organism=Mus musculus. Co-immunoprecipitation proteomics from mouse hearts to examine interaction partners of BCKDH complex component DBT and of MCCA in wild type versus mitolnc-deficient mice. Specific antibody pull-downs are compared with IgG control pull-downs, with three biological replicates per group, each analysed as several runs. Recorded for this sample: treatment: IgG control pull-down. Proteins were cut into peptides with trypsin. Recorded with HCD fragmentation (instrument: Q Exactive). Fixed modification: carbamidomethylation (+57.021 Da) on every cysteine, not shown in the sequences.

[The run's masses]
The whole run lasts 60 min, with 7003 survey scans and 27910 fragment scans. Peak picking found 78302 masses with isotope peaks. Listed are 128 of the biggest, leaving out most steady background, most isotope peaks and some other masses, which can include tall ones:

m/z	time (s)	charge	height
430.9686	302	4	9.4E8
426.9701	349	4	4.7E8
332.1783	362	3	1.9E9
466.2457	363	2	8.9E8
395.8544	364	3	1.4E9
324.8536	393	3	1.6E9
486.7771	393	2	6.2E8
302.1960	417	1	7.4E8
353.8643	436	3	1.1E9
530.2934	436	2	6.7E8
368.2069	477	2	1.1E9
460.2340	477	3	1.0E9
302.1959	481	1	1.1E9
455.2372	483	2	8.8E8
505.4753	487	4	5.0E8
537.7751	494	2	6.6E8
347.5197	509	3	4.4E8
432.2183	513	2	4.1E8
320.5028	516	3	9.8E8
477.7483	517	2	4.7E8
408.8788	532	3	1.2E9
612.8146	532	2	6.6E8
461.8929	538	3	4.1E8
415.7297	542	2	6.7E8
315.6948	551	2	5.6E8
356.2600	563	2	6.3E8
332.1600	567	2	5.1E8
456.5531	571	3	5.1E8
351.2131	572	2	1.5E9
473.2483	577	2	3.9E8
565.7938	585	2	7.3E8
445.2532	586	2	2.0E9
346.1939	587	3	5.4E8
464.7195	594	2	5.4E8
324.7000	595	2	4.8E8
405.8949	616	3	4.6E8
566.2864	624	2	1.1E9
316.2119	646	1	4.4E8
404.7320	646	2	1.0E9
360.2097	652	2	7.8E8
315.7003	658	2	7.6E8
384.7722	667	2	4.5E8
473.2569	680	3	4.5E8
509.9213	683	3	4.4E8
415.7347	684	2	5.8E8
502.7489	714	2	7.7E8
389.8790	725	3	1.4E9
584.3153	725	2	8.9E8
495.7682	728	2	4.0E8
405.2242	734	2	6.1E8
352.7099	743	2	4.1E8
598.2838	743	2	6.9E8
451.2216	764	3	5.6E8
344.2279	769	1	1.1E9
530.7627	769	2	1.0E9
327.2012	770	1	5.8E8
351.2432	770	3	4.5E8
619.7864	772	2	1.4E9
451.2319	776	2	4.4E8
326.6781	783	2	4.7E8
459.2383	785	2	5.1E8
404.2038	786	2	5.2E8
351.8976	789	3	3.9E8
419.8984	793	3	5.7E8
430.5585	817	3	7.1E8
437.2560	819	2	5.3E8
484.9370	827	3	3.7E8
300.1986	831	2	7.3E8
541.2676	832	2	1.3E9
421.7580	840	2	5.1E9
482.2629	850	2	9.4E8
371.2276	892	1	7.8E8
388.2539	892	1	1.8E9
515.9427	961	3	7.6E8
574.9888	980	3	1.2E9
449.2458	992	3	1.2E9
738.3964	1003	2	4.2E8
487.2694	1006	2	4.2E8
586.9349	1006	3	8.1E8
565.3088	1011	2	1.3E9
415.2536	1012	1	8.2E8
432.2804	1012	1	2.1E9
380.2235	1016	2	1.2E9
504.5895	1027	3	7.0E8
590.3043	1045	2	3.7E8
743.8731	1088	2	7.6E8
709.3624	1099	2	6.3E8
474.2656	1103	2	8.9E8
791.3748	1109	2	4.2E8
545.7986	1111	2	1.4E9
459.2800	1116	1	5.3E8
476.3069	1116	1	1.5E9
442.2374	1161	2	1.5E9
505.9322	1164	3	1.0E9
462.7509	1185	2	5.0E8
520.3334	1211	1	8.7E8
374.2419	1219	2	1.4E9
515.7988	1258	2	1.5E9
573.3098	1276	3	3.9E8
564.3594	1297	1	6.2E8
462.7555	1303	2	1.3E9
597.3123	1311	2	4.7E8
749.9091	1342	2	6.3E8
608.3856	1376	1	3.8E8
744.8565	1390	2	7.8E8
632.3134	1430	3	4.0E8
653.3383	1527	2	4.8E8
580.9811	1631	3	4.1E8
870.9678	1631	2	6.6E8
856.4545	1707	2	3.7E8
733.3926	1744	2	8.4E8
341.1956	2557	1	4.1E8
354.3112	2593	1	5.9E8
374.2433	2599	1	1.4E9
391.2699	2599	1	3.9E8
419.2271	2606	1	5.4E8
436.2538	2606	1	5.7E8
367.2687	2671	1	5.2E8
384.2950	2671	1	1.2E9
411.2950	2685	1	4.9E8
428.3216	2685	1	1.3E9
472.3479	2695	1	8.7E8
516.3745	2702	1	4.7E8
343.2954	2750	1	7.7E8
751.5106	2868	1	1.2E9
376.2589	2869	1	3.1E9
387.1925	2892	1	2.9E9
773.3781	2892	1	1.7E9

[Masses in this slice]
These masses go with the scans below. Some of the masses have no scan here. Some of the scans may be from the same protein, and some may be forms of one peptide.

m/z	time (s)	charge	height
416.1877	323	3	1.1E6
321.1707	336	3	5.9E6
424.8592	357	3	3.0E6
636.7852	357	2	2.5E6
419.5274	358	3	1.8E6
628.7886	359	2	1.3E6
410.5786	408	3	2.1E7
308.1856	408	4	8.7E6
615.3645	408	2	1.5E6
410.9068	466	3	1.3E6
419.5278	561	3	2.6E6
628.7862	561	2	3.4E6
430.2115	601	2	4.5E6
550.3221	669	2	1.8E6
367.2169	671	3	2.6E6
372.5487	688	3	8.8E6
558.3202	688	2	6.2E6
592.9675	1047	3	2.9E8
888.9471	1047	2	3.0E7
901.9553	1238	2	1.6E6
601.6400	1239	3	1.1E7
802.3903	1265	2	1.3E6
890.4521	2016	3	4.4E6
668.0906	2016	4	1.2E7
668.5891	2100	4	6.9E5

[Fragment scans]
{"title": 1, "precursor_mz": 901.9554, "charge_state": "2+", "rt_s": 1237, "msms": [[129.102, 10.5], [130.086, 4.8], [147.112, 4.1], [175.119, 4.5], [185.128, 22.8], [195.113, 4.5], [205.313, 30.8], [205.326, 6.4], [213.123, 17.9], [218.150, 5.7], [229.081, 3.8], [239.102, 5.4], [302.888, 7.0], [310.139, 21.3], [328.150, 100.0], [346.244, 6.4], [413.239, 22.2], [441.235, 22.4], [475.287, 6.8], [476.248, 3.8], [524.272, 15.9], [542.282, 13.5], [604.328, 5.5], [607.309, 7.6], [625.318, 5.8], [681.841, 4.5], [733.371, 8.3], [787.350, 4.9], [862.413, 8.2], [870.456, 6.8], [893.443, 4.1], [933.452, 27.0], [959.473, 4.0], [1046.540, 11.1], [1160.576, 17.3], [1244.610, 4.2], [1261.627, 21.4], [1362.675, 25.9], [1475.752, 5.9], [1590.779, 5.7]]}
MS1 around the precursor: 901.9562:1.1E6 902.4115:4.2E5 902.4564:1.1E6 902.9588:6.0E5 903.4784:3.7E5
Interpreted peaks: y1-H2O = 129.10; y1-NH3 = 130.09; y1 = 147.11; a2 = 185.13; b2-H2O = 195.11; b2 = 213.12; y2 = 218.15; b3-H2O = 310.14; b3 = 328.15; y3 = 346.24; a4 = 413.24; b4 = 441.24; y4 = 475.29; b5-H2O = 524.27; b5 = 542.28; y5 = 604.33; b6-H2O = 625.32; y12++ = 681.84; y6 = 733.37; y7 = 862.41; b8 = 870.46; parent-NH3++ = 893.44; y8 = 933.45; y9 = 1046.54; y10 = 1160.58; y11 = 1261.63; y12 = 1362.68; y13 = 1475.75; y14 = 1590.78
Rank 1: (+26)-VSDLTTNLAEEEEKAK (probable, 85%)
Protein: Myosin-11 (Myh11, O08638)

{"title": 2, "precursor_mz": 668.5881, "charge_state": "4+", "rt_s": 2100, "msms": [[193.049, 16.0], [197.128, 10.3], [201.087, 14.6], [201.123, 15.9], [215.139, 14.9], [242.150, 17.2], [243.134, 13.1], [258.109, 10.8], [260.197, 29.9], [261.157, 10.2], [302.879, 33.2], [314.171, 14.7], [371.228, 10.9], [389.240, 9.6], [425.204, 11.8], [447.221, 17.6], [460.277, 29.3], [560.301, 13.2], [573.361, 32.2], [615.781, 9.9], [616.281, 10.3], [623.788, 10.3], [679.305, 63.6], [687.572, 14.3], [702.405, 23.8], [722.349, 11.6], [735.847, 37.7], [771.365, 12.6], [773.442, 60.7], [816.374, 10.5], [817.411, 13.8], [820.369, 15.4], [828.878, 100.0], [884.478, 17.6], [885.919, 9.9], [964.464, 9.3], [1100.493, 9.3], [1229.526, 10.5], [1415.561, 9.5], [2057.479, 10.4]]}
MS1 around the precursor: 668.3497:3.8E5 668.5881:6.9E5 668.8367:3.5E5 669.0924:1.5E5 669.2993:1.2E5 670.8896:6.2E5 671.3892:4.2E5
Interpreted peaks: internal-AQ(deam) = 201.09; internal-LE-CO = 215.14; internal-QI = 242.15; internal-LE = 243.13; internal-EQ = 258.11; y2 = 260.20; internal-AQ(deam)I = 314.17; b3 = 371.23; y3 = 389.24; y4 = 460.28; y5 = 573.36; b12++ = 679.31; y6 = 702.41; b13++ = 735.85; b14++ = 771.37; y7 = 773.44; b8 = 816.37; b15-NH3++ = 820.37; b15++ = 828.88; y8-NH3 = 884.48; b10 = 1100.49
Rank 1: KLEGDASDFHEQIADLQAQ(deam)IAELK as its M+1 isotope (probable, 90%)
Protein: Myosin-11 (Myh11, O08638)

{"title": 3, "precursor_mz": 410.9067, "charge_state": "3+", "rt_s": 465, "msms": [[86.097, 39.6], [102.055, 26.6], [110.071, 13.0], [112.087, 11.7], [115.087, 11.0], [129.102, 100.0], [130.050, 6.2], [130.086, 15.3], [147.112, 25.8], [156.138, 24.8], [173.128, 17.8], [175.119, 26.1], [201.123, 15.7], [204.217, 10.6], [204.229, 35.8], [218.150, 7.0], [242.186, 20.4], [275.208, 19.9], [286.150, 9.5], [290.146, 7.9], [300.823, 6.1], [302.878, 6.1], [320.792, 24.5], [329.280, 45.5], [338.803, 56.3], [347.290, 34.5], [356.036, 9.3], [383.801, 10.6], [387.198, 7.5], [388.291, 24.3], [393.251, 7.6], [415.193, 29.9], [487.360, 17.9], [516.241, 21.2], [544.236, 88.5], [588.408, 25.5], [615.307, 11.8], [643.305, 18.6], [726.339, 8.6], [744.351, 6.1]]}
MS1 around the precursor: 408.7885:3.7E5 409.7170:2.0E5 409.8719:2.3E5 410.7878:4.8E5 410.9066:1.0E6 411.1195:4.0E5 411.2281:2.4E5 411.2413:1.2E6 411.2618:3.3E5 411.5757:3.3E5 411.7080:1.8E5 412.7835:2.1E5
Interpreted peaks: Imm-L/I = 86.10; Imm-E = 102.06; Imm-R-NH3 = 112.09; y1-H2O = 129.10; y1-NH3 = 130.09; y1 = 147.11; y2 = 275.21; b2 = 286.15; a3 = 387.20; y3 = 388.29; b3 = 415.19; y4 = 487.36; a4 = 516.24; b4 = 544.24; y5 = 588.41; a5 = 615.31; b5 = 643.31; b6-H2O = 726.34; b6 = 744.35
Rank 1: REQ(deam)EVTVLKK (confident, 99%)
Protein: Myosin-11 (Myh11, O08638)

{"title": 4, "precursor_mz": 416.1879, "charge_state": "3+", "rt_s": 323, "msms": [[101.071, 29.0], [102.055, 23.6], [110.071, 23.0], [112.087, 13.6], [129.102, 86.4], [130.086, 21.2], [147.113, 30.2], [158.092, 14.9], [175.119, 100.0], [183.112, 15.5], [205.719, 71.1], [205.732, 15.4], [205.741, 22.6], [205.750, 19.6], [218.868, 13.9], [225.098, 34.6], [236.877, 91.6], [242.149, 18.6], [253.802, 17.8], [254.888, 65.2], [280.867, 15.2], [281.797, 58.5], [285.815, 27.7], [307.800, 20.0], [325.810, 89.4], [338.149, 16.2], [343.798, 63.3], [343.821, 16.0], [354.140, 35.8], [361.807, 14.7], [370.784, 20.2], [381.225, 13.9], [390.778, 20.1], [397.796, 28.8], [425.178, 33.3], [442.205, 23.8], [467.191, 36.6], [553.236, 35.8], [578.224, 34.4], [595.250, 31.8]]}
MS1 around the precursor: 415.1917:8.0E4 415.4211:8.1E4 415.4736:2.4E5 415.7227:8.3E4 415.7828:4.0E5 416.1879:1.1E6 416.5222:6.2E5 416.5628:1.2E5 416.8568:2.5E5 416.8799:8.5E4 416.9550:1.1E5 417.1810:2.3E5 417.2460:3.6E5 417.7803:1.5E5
Interpreted peaks: Imm-Q = 101.07; Imm-E = 102.06; Imm-H = 110.07; Imm-R-NH3 = 112.09; y1-NH3 = 158.09; y1 = 175.12; b2 = 225.10; y2 = 338.15; b3 = 354.14; b4 = 425.18; y3 = 467.19; b5 = 553.24; y4-NH3 = 578.22; y4 = 595.25
Rank 1: SHEAQVQEM(diox)R (probable, 90%)
Protein: Myosin-11 (Myh11, O08638)

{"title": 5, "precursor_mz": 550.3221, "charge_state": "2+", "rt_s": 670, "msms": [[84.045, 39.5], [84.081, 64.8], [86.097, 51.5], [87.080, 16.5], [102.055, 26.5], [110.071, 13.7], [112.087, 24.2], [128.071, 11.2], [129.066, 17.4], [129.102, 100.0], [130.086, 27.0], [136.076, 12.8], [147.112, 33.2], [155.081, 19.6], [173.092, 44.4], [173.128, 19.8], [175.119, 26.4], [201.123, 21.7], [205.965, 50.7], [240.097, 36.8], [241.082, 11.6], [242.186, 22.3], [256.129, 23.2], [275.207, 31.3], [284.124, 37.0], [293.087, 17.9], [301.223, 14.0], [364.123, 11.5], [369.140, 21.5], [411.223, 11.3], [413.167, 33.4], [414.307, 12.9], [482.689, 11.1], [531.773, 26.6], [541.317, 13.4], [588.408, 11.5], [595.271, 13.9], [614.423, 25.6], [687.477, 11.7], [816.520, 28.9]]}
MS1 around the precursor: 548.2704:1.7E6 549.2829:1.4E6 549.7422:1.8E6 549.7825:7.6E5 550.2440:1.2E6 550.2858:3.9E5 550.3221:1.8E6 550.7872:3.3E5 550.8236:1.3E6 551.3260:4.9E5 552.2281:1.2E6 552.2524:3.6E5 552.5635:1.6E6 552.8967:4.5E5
Against scan 3, the neutral mass is about 131.07 Da lighter. The peaks in common include that scan's y1, y2 and y5. Moved by the same mass: that scan's b3 to 284.12 (b2 here), b4 to 413.17 (b3 here).
Interpreted peaks: Imm-E-H2O = 84.05; Imm-K-NH3 = 84.08; Imm-L/I = 86.10; Imm-E = 102.06; a1 = 128.07; y1-H2O = 129.10; y1-NH3 = 130.09; y1 = 147.11; a2 = 256.13; y2 = 275.21; b2 = 284.12; b3 = 413.17; parent-H2O++ = 541.32; y5 = 588.41; b5-H2O = 595.27; y6 = 687.48; y7 = 816.52
Rank 1: (+26)-EQEVTVLKK (probable, 85%)
Protein: Myosin-11 (Myh11, O08638)

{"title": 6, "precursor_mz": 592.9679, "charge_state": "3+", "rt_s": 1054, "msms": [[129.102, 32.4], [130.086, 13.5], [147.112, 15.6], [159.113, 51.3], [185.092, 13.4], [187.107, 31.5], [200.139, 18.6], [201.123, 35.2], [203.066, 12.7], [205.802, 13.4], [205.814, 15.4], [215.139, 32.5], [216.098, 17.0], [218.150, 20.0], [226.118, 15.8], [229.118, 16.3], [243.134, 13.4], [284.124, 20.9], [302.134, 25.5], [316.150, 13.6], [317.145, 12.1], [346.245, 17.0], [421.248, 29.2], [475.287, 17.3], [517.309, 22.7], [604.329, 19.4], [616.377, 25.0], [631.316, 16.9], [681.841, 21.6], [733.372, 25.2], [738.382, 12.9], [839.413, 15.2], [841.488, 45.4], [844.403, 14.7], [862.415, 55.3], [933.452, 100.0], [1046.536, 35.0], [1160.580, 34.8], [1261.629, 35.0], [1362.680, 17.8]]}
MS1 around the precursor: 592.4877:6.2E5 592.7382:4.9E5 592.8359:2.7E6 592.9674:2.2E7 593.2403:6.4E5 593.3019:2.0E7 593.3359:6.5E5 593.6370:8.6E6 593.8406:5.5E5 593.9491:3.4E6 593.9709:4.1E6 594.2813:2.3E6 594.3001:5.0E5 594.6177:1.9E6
Compared with scan 1, the neutral mass is about 26.01 Da lighter. Shared peaks include that scan's y6, y7, y8, y9, y10, y11, y12 and y12++. Shifted by that mass: scan 1's b2 to 187.11, b3 to 302.13.
Interpreted peaks: y1-H2O = 129.10; y1-NH3 = 130.09; y1 = 147.11; a2 = 159.11; b2 = 187.11; y2-H2O = 200.14; y2-NH3 = 201.12; internal-SD = 203.07; internal-LT = 215.14; internal-TN = 216.10; y2 = 218.15; internal-DL = 229.12; b3-H2O = 284.12; b3 = 302.13; internal-SDL = 316.15; internal-TTN = 317.15; y3 = 346.25; y4 = 475.29; y5 = 604.33; y11++ = 631.32; y12++ = 681.84; y6 = 733.37; y13++ = 738.38; y15++ = 839.41; y7-H2O = 844.40; y7 = 862.42; y8 = 933.45; y9 = 1046.54; y10 = 1160.58; y11 = 1261.63; y12 = 1362.68
Rank 1: VSDLTTNLAEEEEKAK (confident, 99%)
Protein: Myosin-11 (Myh11, O08638)

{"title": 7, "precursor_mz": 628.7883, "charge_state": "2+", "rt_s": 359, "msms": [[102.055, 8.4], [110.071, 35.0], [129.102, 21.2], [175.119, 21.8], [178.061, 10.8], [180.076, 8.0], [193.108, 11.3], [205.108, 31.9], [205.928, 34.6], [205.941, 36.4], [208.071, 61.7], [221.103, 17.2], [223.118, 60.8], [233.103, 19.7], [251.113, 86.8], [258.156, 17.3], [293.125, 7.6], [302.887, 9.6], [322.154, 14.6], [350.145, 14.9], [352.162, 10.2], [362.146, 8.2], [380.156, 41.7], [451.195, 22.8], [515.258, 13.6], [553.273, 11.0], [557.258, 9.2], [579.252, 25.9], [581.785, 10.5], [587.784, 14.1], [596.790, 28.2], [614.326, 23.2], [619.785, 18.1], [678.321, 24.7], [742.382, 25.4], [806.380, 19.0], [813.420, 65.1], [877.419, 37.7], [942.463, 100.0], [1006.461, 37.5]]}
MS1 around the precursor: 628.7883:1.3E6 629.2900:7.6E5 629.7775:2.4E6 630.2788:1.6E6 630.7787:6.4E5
Interpreted peaks: Imm-E = 102.06; Imm-H = 110.07; y1 = 175.12; a2 = 223.12; b2-H2O = 233.10; b2 = 251.11; y2-CH4SO = 258.16; y2 = 322.15; a3 = 352.16; b3-H2O = 362.15; b3 = 380.16; b4 = 451.20; y4-CH4SO = 515.26; b5 = 579.25; parent-CH4SO++ = 596.79; y5-CH4SO = 614.33; parent-H2O++ = 619.79; b6 = 678.32; y6-CH4SO = 742.38; b7 = 806.38; y7-CH4SO = 813.42; y7 = 877.42; y8-CH4SO = 942.46; y8 = 1006.46
Rank 1: (+26)-SHEAQVQEM(ox)R (probable, 85%)
Protein: Myosin-11 (Myh11, O08638)

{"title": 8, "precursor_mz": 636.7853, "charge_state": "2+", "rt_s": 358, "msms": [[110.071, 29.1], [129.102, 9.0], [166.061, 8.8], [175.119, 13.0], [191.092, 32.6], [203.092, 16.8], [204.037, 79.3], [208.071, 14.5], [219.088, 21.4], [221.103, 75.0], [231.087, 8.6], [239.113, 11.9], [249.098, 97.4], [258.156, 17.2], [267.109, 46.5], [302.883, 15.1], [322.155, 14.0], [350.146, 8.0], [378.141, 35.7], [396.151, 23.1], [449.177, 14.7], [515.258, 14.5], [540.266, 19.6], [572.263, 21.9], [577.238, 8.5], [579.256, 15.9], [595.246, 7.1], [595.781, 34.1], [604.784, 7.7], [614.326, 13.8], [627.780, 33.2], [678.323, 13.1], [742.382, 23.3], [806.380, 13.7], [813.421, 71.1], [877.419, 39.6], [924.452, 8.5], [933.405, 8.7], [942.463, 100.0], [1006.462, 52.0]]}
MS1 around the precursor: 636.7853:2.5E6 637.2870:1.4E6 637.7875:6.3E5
Compared with scan 7, the neutral mass is about 15.99 Da heavier. Shared peaks include scan 7's y1, y2, y7 and y8. Shifted by that mass: that scan's b2 to 267.11, b3 to 396.15, b5 to 595.25.
Interpreted peaks: Imm-H = 110.07; y1 = 175.12; a2 = 239.11; b2-H2O = 249.10; y2-CH4SO = 258.16; b2 = 267.11; y2 = 322.16; b3-H2O = 378.14; b3 = 396.15; b4-H2O = 449.18; y4-CH4SO = 515.26; y9-CH4SO++ = 540.27; y9++ = 572.26; b5-H2O = 577.24; y4 = 579.26; b5 = 595.25; parent-CH4SO++ = 604.78; y5-CH4SO = 614.33; parent-H2O++ = 627.78; y5 = 678.32; y6-CH4SO = 742.38; y6 = 806.38; y7-CH4SO = 813.42; y7 = 877.42; b8-H2O = 933.41; y8-CH4SO = 942.46; y8 = 1006.46
Rank 1: (ac)-SHEAQVQEM(ox)R (probable, 90%)
Protein: Myosin-11 (Myh11, O08638)

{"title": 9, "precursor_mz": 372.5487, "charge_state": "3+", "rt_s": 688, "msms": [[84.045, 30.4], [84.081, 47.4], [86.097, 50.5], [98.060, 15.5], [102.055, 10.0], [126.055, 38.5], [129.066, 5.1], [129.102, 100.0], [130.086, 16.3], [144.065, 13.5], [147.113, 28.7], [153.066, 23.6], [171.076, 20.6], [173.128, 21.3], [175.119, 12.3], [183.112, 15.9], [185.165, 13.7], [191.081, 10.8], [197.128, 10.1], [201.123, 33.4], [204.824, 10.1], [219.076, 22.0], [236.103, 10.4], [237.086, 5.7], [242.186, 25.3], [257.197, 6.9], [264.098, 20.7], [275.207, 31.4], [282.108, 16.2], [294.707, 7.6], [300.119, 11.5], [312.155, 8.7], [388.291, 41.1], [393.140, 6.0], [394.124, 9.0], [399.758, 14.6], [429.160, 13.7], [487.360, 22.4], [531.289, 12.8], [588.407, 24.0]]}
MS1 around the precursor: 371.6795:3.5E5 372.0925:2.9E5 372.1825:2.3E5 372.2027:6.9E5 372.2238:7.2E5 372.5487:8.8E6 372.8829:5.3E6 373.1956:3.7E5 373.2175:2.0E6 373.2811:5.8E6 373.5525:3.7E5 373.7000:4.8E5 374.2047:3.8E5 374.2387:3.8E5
Relative to scan 5, the neutral mass is about 15.99 Da heavier. Recurring here: that scan's y1, y2 and y5. Shifted by that mass: that scan's b2 to 300.12, b3 to 429.16.
Interpreted peaks: Imm-E-H2O = 84.05; Imm-K-NH3 = 84.08; Imm-L/I = 86.10; Imm-E = 102.06; y1-H2O = 129.10; y1-NH3 = 130.09; a1 = 144.07; y1 = 147.11; y2-H2O = 257.20; y2 = 275.21; b2-H2O = 282.11; y5++ = 294.71; b2 = 300.12; y3 = 388.29; y7-H2O++ = 399.76; b3 = 429.16; y4 = 487.36; y5 = 588.41
Rank 1: (ac)-EQEVTVLKK (probable, 85%)
Protein: Myosin-11 (Myh11, O08638)

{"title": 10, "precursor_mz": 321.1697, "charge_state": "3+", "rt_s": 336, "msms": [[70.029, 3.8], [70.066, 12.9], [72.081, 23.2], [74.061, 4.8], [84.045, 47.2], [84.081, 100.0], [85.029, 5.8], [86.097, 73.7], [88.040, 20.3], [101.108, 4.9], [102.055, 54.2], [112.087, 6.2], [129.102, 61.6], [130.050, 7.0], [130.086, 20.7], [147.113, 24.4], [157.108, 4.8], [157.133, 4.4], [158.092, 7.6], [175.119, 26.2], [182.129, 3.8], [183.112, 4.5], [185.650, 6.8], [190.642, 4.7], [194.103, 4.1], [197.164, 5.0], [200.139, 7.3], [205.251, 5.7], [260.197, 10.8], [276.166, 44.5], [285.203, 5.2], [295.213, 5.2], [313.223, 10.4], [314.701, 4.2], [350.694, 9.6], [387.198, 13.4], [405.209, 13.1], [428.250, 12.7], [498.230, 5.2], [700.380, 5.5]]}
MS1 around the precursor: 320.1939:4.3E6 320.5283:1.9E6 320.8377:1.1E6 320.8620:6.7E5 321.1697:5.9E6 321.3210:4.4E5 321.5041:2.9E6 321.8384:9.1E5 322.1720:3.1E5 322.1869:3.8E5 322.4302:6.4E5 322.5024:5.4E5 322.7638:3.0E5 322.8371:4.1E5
Interpreted peaks: Imm-T = 74.06; Imm-E-H2O = 84.05; Imm-K-NH3 = 84.08; Imm-L/I = 86.10; Imm-D = 88.04; a1 = 101.11; Imm-E = 102.06; Imm-R-NH3 = 112.09; y1-H2O = 157.11; y1-NH3 = 158.09; y1 = 175.12; b2-H2O = 182.13; b2-NH3 = 183.11; y3-H2O++ = 194.10; b2 = 200.14; y2 = 276.17; b3-H2O = 295.21; b3 = 313.22; y3-H2O = 387.20; y3 = 405.21; b4 = 428.25
Rank 1: KALDEETR (confident, 99%)
Protein: Myosin-11 (Myh11, O08638)

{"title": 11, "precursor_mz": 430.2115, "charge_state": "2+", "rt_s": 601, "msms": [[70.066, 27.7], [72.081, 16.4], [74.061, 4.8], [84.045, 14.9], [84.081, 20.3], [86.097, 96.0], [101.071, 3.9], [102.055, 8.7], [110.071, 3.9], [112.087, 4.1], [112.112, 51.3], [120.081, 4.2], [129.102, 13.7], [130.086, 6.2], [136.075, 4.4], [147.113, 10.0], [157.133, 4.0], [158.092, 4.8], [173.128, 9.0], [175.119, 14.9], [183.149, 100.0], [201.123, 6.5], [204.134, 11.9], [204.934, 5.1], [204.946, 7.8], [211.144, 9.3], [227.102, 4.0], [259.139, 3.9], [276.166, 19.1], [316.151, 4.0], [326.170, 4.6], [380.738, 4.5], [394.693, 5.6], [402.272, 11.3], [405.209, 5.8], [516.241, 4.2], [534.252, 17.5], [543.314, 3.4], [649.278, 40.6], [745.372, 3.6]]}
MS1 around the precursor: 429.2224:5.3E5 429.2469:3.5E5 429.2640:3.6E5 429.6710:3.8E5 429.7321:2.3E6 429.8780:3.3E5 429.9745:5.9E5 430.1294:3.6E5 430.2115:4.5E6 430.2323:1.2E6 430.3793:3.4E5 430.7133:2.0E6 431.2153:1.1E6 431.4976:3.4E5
Against scan 10, this peptide measures about 102.08 Da lighter. Shared peaks include scan 10's y1, y2 and y3. Shifted by that mass: scan 10's b3 to 211.14 (b2 here), b4 to 326.17 (b3 here).
Interpreted peaks: a1 = 70.07; Imm-T = 74.06; Imm-E-H2O = 84.05; Imm-L/I = 86.10; Imm-E = 102.06; Imm-R-NH3 = 112.09; y1-NH3 = 158.09; y1 = 175.12; a2 = 183.15; b2 = 211.14; y2-NH3 = 259.14; y2 = 276.17; b3 = 326.17; y3 = 405.21; y4-H2O = 516.24; y4 = 534.25; y5 = 649.28
Rank 1: (+26)-ALDEETR (likely, 80%)
Protein: Myosin-11 (Myh11, O08638), if the peptide is right

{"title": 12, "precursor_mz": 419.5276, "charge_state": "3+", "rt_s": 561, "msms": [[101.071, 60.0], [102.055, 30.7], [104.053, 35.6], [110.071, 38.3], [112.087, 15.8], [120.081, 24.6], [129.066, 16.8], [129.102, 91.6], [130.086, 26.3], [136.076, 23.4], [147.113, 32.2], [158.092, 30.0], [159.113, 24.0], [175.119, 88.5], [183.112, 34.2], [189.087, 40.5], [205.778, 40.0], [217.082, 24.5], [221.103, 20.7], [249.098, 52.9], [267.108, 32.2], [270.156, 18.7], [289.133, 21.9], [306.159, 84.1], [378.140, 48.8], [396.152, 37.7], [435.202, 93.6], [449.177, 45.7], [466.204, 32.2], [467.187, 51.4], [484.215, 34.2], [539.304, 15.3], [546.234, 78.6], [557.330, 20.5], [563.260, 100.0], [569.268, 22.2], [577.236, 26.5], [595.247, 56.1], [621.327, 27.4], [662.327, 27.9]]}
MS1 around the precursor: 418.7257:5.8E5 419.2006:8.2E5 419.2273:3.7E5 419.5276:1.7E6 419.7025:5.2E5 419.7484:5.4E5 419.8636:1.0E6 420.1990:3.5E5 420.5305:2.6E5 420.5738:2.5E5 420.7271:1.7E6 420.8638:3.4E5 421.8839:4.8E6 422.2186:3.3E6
Relative to scan 8, the neutral mass is about 16.00 Da lighter. Shared peaks include that scan's b2, b3, b5 and y1. Moved by the same mass: that scan's y2 to 306.16, y4 to 563.26, y5 to 662.33.
Interpreted peaks: Imm-Q = 101.07; a1 = 102.06; Imm-M = 104.05; Imm-H = 110.07; Imm-R-NH3 = 112.09; y1-NH3 = 158.09; y1 = 175.12; b2-H2O = 249.10; b2 = 267.11; y2-NH3 = 289.13; y2 = 306.16; b3-H2O = 378.14; b3 = 396.15; y3 = 435.20; b4-H2O = 449.18; internal-HEAQ = 466.20; b4 = 467.19; y4-NH3 = 546.23; y4 = 563.26; b5-H2O = 577.24; b5 = 595.25; y5 = 662.33
Rank 1: (ac)-SHEAQVQEMR (probable, 90%)
Protein: Myosin-11 (Myh11, O08638)

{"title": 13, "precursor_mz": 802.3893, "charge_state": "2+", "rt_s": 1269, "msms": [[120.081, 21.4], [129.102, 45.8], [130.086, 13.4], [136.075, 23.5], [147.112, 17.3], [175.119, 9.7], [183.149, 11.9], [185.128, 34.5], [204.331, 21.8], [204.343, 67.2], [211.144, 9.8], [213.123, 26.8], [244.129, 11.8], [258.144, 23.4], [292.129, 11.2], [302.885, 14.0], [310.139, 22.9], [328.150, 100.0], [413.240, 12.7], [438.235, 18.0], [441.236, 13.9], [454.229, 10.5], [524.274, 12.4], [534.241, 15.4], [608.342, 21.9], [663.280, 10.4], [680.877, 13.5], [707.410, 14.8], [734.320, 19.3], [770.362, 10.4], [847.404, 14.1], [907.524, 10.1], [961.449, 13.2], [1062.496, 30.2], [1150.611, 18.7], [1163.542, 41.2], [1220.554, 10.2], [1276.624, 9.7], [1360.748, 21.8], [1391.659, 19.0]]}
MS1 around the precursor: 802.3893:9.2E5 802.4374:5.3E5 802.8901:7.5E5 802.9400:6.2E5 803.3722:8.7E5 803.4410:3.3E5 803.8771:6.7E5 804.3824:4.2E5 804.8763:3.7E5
Against scan 1, this peptide measures about 199.13 Da lighter. Recurring here: that scan's b2, b3, b4 and y1. Shifted by that mass: that scan's y6 to 534.24 (y4 here), y7 to 663.28 (y5 here), y8 to 734.32 (y6 here), y9 to 847.40 (y7 here), y10 to 961.45 (y8 here).
Interpreted peaks: y1-H2O = 129.10; y1-NH3 = 130.09; y1 = 147.11; a2 = 185.13; b2 = 213.12; y2-H2O = 258.14; b3-H2O = 310.14; b3 = 328.15; a4 = 413.24; b4 = 441.24; b5-H2O = 524.27; y4 = 534.24; y5 = 663.28; y6 = 734.32; y7 = 847.40; y8 = 961.45; y9 = 1062.50; y10 = 1163.54; y11 = 1276.62; y12 = 1391.66
Rank 1: (+26)-VSDLTTNLAEEEEK (likely, 80%)
Protein: Myosin-11 (Myh11, O08638), if the peptide is right

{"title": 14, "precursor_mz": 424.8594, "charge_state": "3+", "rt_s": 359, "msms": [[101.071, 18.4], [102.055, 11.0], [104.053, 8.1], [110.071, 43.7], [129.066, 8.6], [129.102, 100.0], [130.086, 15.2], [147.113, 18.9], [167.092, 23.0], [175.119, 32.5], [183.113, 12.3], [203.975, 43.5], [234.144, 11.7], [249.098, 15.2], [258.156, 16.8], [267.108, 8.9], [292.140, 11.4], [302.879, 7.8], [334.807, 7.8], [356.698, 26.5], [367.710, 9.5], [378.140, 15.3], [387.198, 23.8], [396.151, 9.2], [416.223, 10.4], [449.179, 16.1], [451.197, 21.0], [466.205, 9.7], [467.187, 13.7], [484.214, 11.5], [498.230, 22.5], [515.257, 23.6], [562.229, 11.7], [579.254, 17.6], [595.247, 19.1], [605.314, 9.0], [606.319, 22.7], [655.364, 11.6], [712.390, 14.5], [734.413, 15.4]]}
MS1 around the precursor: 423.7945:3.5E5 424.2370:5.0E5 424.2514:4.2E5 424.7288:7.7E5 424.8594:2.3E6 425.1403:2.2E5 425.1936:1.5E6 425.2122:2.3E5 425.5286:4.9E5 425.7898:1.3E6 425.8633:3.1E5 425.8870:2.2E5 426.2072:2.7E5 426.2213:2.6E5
Same neutral mass as scan 8, at another charge and at about the same time. Recurring here: scan 8's b2, b3, b5, y1 and y4.
Interpreted peaks: Imm-Q = 101.07; a1 = 102.06; Imm-M = 104.05; Imm-H = 110.07; y1 = 175.12; b2-H2O = 249.10; y2-CH4SO = 258.16; b2 = 267.11; b3-H2O = 378.14; y3-CH4SO = 387.20; b3 = 396.15; b4-H2O = 449.18; y3 = 451.20; internal-HEAQ = 466.21; b4 = 467.19; y4-CH4SO = 515.26; y4-NH3 = 562.23; y4 = 579.25; b5 = 595.25
Rank 1: (ac)-SHEAQVQEM(ox)R (probable, 90%)
Protein: Myosin-11 (Myh11, O08638)

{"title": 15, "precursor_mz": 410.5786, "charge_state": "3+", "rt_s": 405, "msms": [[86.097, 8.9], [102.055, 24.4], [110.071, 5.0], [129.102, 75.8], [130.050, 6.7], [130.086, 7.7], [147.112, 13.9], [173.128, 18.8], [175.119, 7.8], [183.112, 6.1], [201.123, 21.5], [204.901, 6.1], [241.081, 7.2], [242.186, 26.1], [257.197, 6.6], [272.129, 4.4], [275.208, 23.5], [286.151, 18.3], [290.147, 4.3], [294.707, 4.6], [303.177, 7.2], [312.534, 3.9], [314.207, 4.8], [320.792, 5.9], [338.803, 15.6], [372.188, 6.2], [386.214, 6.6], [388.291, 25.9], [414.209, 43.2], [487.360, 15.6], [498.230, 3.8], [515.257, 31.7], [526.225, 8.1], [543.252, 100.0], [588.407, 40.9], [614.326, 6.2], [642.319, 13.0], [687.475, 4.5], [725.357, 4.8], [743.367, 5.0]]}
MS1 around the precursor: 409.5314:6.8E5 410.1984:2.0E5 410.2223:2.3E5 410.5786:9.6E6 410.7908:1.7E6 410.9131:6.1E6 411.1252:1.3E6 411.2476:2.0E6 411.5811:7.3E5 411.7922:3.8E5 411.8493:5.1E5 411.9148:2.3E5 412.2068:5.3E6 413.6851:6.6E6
Relative to scan 3, this peptide measures about 0.98 Da lighter. Shared peaks include scan 3's b2, y1, y2, y3, y4 and y5. Moved by the same mass: that scan's b3 to 414.21, b4 to 543.25, b5 to 642.32, b6 to 743.37.
Interpreted peaks: Imm-L/I = 86.10; Imm-E = 102.06; y1-H2O = 129.10; y1-NH3 = 130.09; y1 = 147.11; internal-VT-CO = 173.13; internal-VT-H2O = 183.11; internal-VT = 201.12; internal-LK = 242.19; y2-H2O = 257.20; b4++ = 272.13; y2 = 275.21; b2 = 286.15; y5++ = 294.71; internal-TVL = 314.21; b6++ = 372.19; a3 = 386.21; y3 = 388.29; b3 = 414.21; y4 = 487.36; a4 = 515.26; b4-NH3 = 526.23; b4 = 543.25; y5 = 588.41; a5 = 614.33; b5 = 642.32; y6 = 687.48; b6-H2O = 725.36; b6 = 743.37
Rank 1: REQEVTVLKK (confident, 99%)
Protein: Myosin-11 (Myh11, O08638)

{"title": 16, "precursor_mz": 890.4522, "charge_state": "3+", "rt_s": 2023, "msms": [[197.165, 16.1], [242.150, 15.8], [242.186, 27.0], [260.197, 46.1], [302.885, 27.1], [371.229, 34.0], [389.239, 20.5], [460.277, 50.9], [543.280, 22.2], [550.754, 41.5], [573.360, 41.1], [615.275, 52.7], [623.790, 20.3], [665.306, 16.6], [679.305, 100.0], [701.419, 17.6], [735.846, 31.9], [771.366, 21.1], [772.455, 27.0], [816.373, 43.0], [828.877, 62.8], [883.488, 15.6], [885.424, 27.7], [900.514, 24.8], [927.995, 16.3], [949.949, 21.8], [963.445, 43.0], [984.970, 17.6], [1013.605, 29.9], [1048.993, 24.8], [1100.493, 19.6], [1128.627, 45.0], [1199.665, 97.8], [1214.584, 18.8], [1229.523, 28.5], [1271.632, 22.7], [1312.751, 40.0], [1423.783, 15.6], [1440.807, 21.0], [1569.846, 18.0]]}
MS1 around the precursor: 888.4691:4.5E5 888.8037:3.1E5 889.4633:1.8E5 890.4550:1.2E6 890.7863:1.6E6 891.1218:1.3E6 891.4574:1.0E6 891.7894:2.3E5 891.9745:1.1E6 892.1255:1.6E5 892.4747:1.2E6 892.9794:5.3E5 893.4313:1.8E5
Interpreted peaks: internal-QI = 242.15; b2 = 242.19; y2 = 260.20; b3 = 371.23; y3 = 389.24; y4 = 460.28; b5 = 543.28; b10++ = 550.75; y5 = 573.36; b11++ = 615.28; b12++ = 679.31; y6 = 701.42; b13++ = 735.85; b14++ = 771.37; y7 = 772.46; b8 = 816.37; b15++ = 828.88; y8-NH3 = 883.49; b16++ = 885.42; y8 = 900.51; b9 = 963.45; b18++ = 984.97; y9 = 1013.61; b19++ = 1048.99; b10 = 1100.49; y10 = 1128.63; y11 = 1199.67; y22++ = 1214.58; y12 = 1312.75; y13-NH3 = 1423.78; y13 = 1440.81; y14 = 1569.85
Rank 1: KLEGDASDFHEQIADLQAQIAELK (confident, 99%)
Protein: Myosin-11 (Myh11, O08638)

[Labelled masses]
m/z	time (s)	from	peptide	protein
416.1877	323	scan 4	SHEAQVQEM(diox)R	Myh11
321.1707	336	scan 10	KALDEETR	Myh11
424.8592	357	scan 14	(ac)-SHEAQVQEM(ox)R	Myh11
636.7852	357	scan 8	(ac)-SHEAQVQEM(ox)R	Myh11
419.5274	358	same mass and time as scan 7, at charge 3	(+26)-SHEAQVQEM(ox)R	Myh11
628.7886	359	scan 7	(+26)-SHEAQVQEM(ox)R	Myh11
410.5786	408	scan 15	REQEVTVLKK	Myh11
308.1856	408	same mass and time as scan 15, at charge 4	REQEVTVLKK	Myh11
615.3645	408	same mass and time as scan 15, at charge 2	REQEVTVLKK	Myh11
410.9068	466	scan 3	REQ(deam)EVTVLKK	Myh11
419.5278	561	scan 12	(ac)-SHEAQVQEMR	Myh11
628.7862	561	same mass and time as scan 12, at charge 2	(ac)-SHEAQVQEMR	Myh11
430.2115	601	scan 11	(+26)-ALDEETR (uncertain)	Myh11, if the peptide is right
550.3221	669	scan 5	(+26)-EQEVTVLKK	Myh11
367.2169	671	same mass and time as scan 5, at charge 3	(+26)-EQEVTVLKK	Myh11
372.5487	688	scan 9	(ac)-EQEVTVLKK	Myh11
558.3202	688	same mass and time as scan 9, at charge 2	(ac)-EQEVTVLKK	Myh11
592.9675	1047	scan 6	VSDLTTNLAEEEEKAK	Myh11
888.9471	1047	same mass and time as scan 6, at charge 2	VSDLTTNLAEEEEKAK	Myh11
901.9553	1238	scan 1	(+26)-VSDLTTNLAEEEEKAK	Myh11
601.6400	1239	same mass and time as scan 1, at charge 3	(+26)-VSDLTTNLAEEEEKAK	Myh11
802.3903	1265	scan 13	(+26)-VSDLTTNLAEEEEK (uncertain)	Myh11, if the peptide is right
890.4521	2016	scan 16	KLEGDASDFHEQIADLQAQIAELK	Myh11
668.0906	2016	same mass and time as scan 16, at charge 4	KLEGDASDFHEQIADLQAQIAELK	Myh11
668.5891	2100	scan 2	KLEGDASDFHEQIADLQAQ(deam)IAELK as its M+1 isotope	Myh11

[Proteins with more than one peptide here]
- Scans 1, 2, 3, 4, 5, 6, 7, 8, 9, 10, 12, 14, 15 and 16: 6 peptides of Myosin-11 (Myh11, O08638). These scans cover residues 1008-1023, 1059-1082 and 1172-1198 of its 1972 residues. Scans 11 and 13 may belong here too.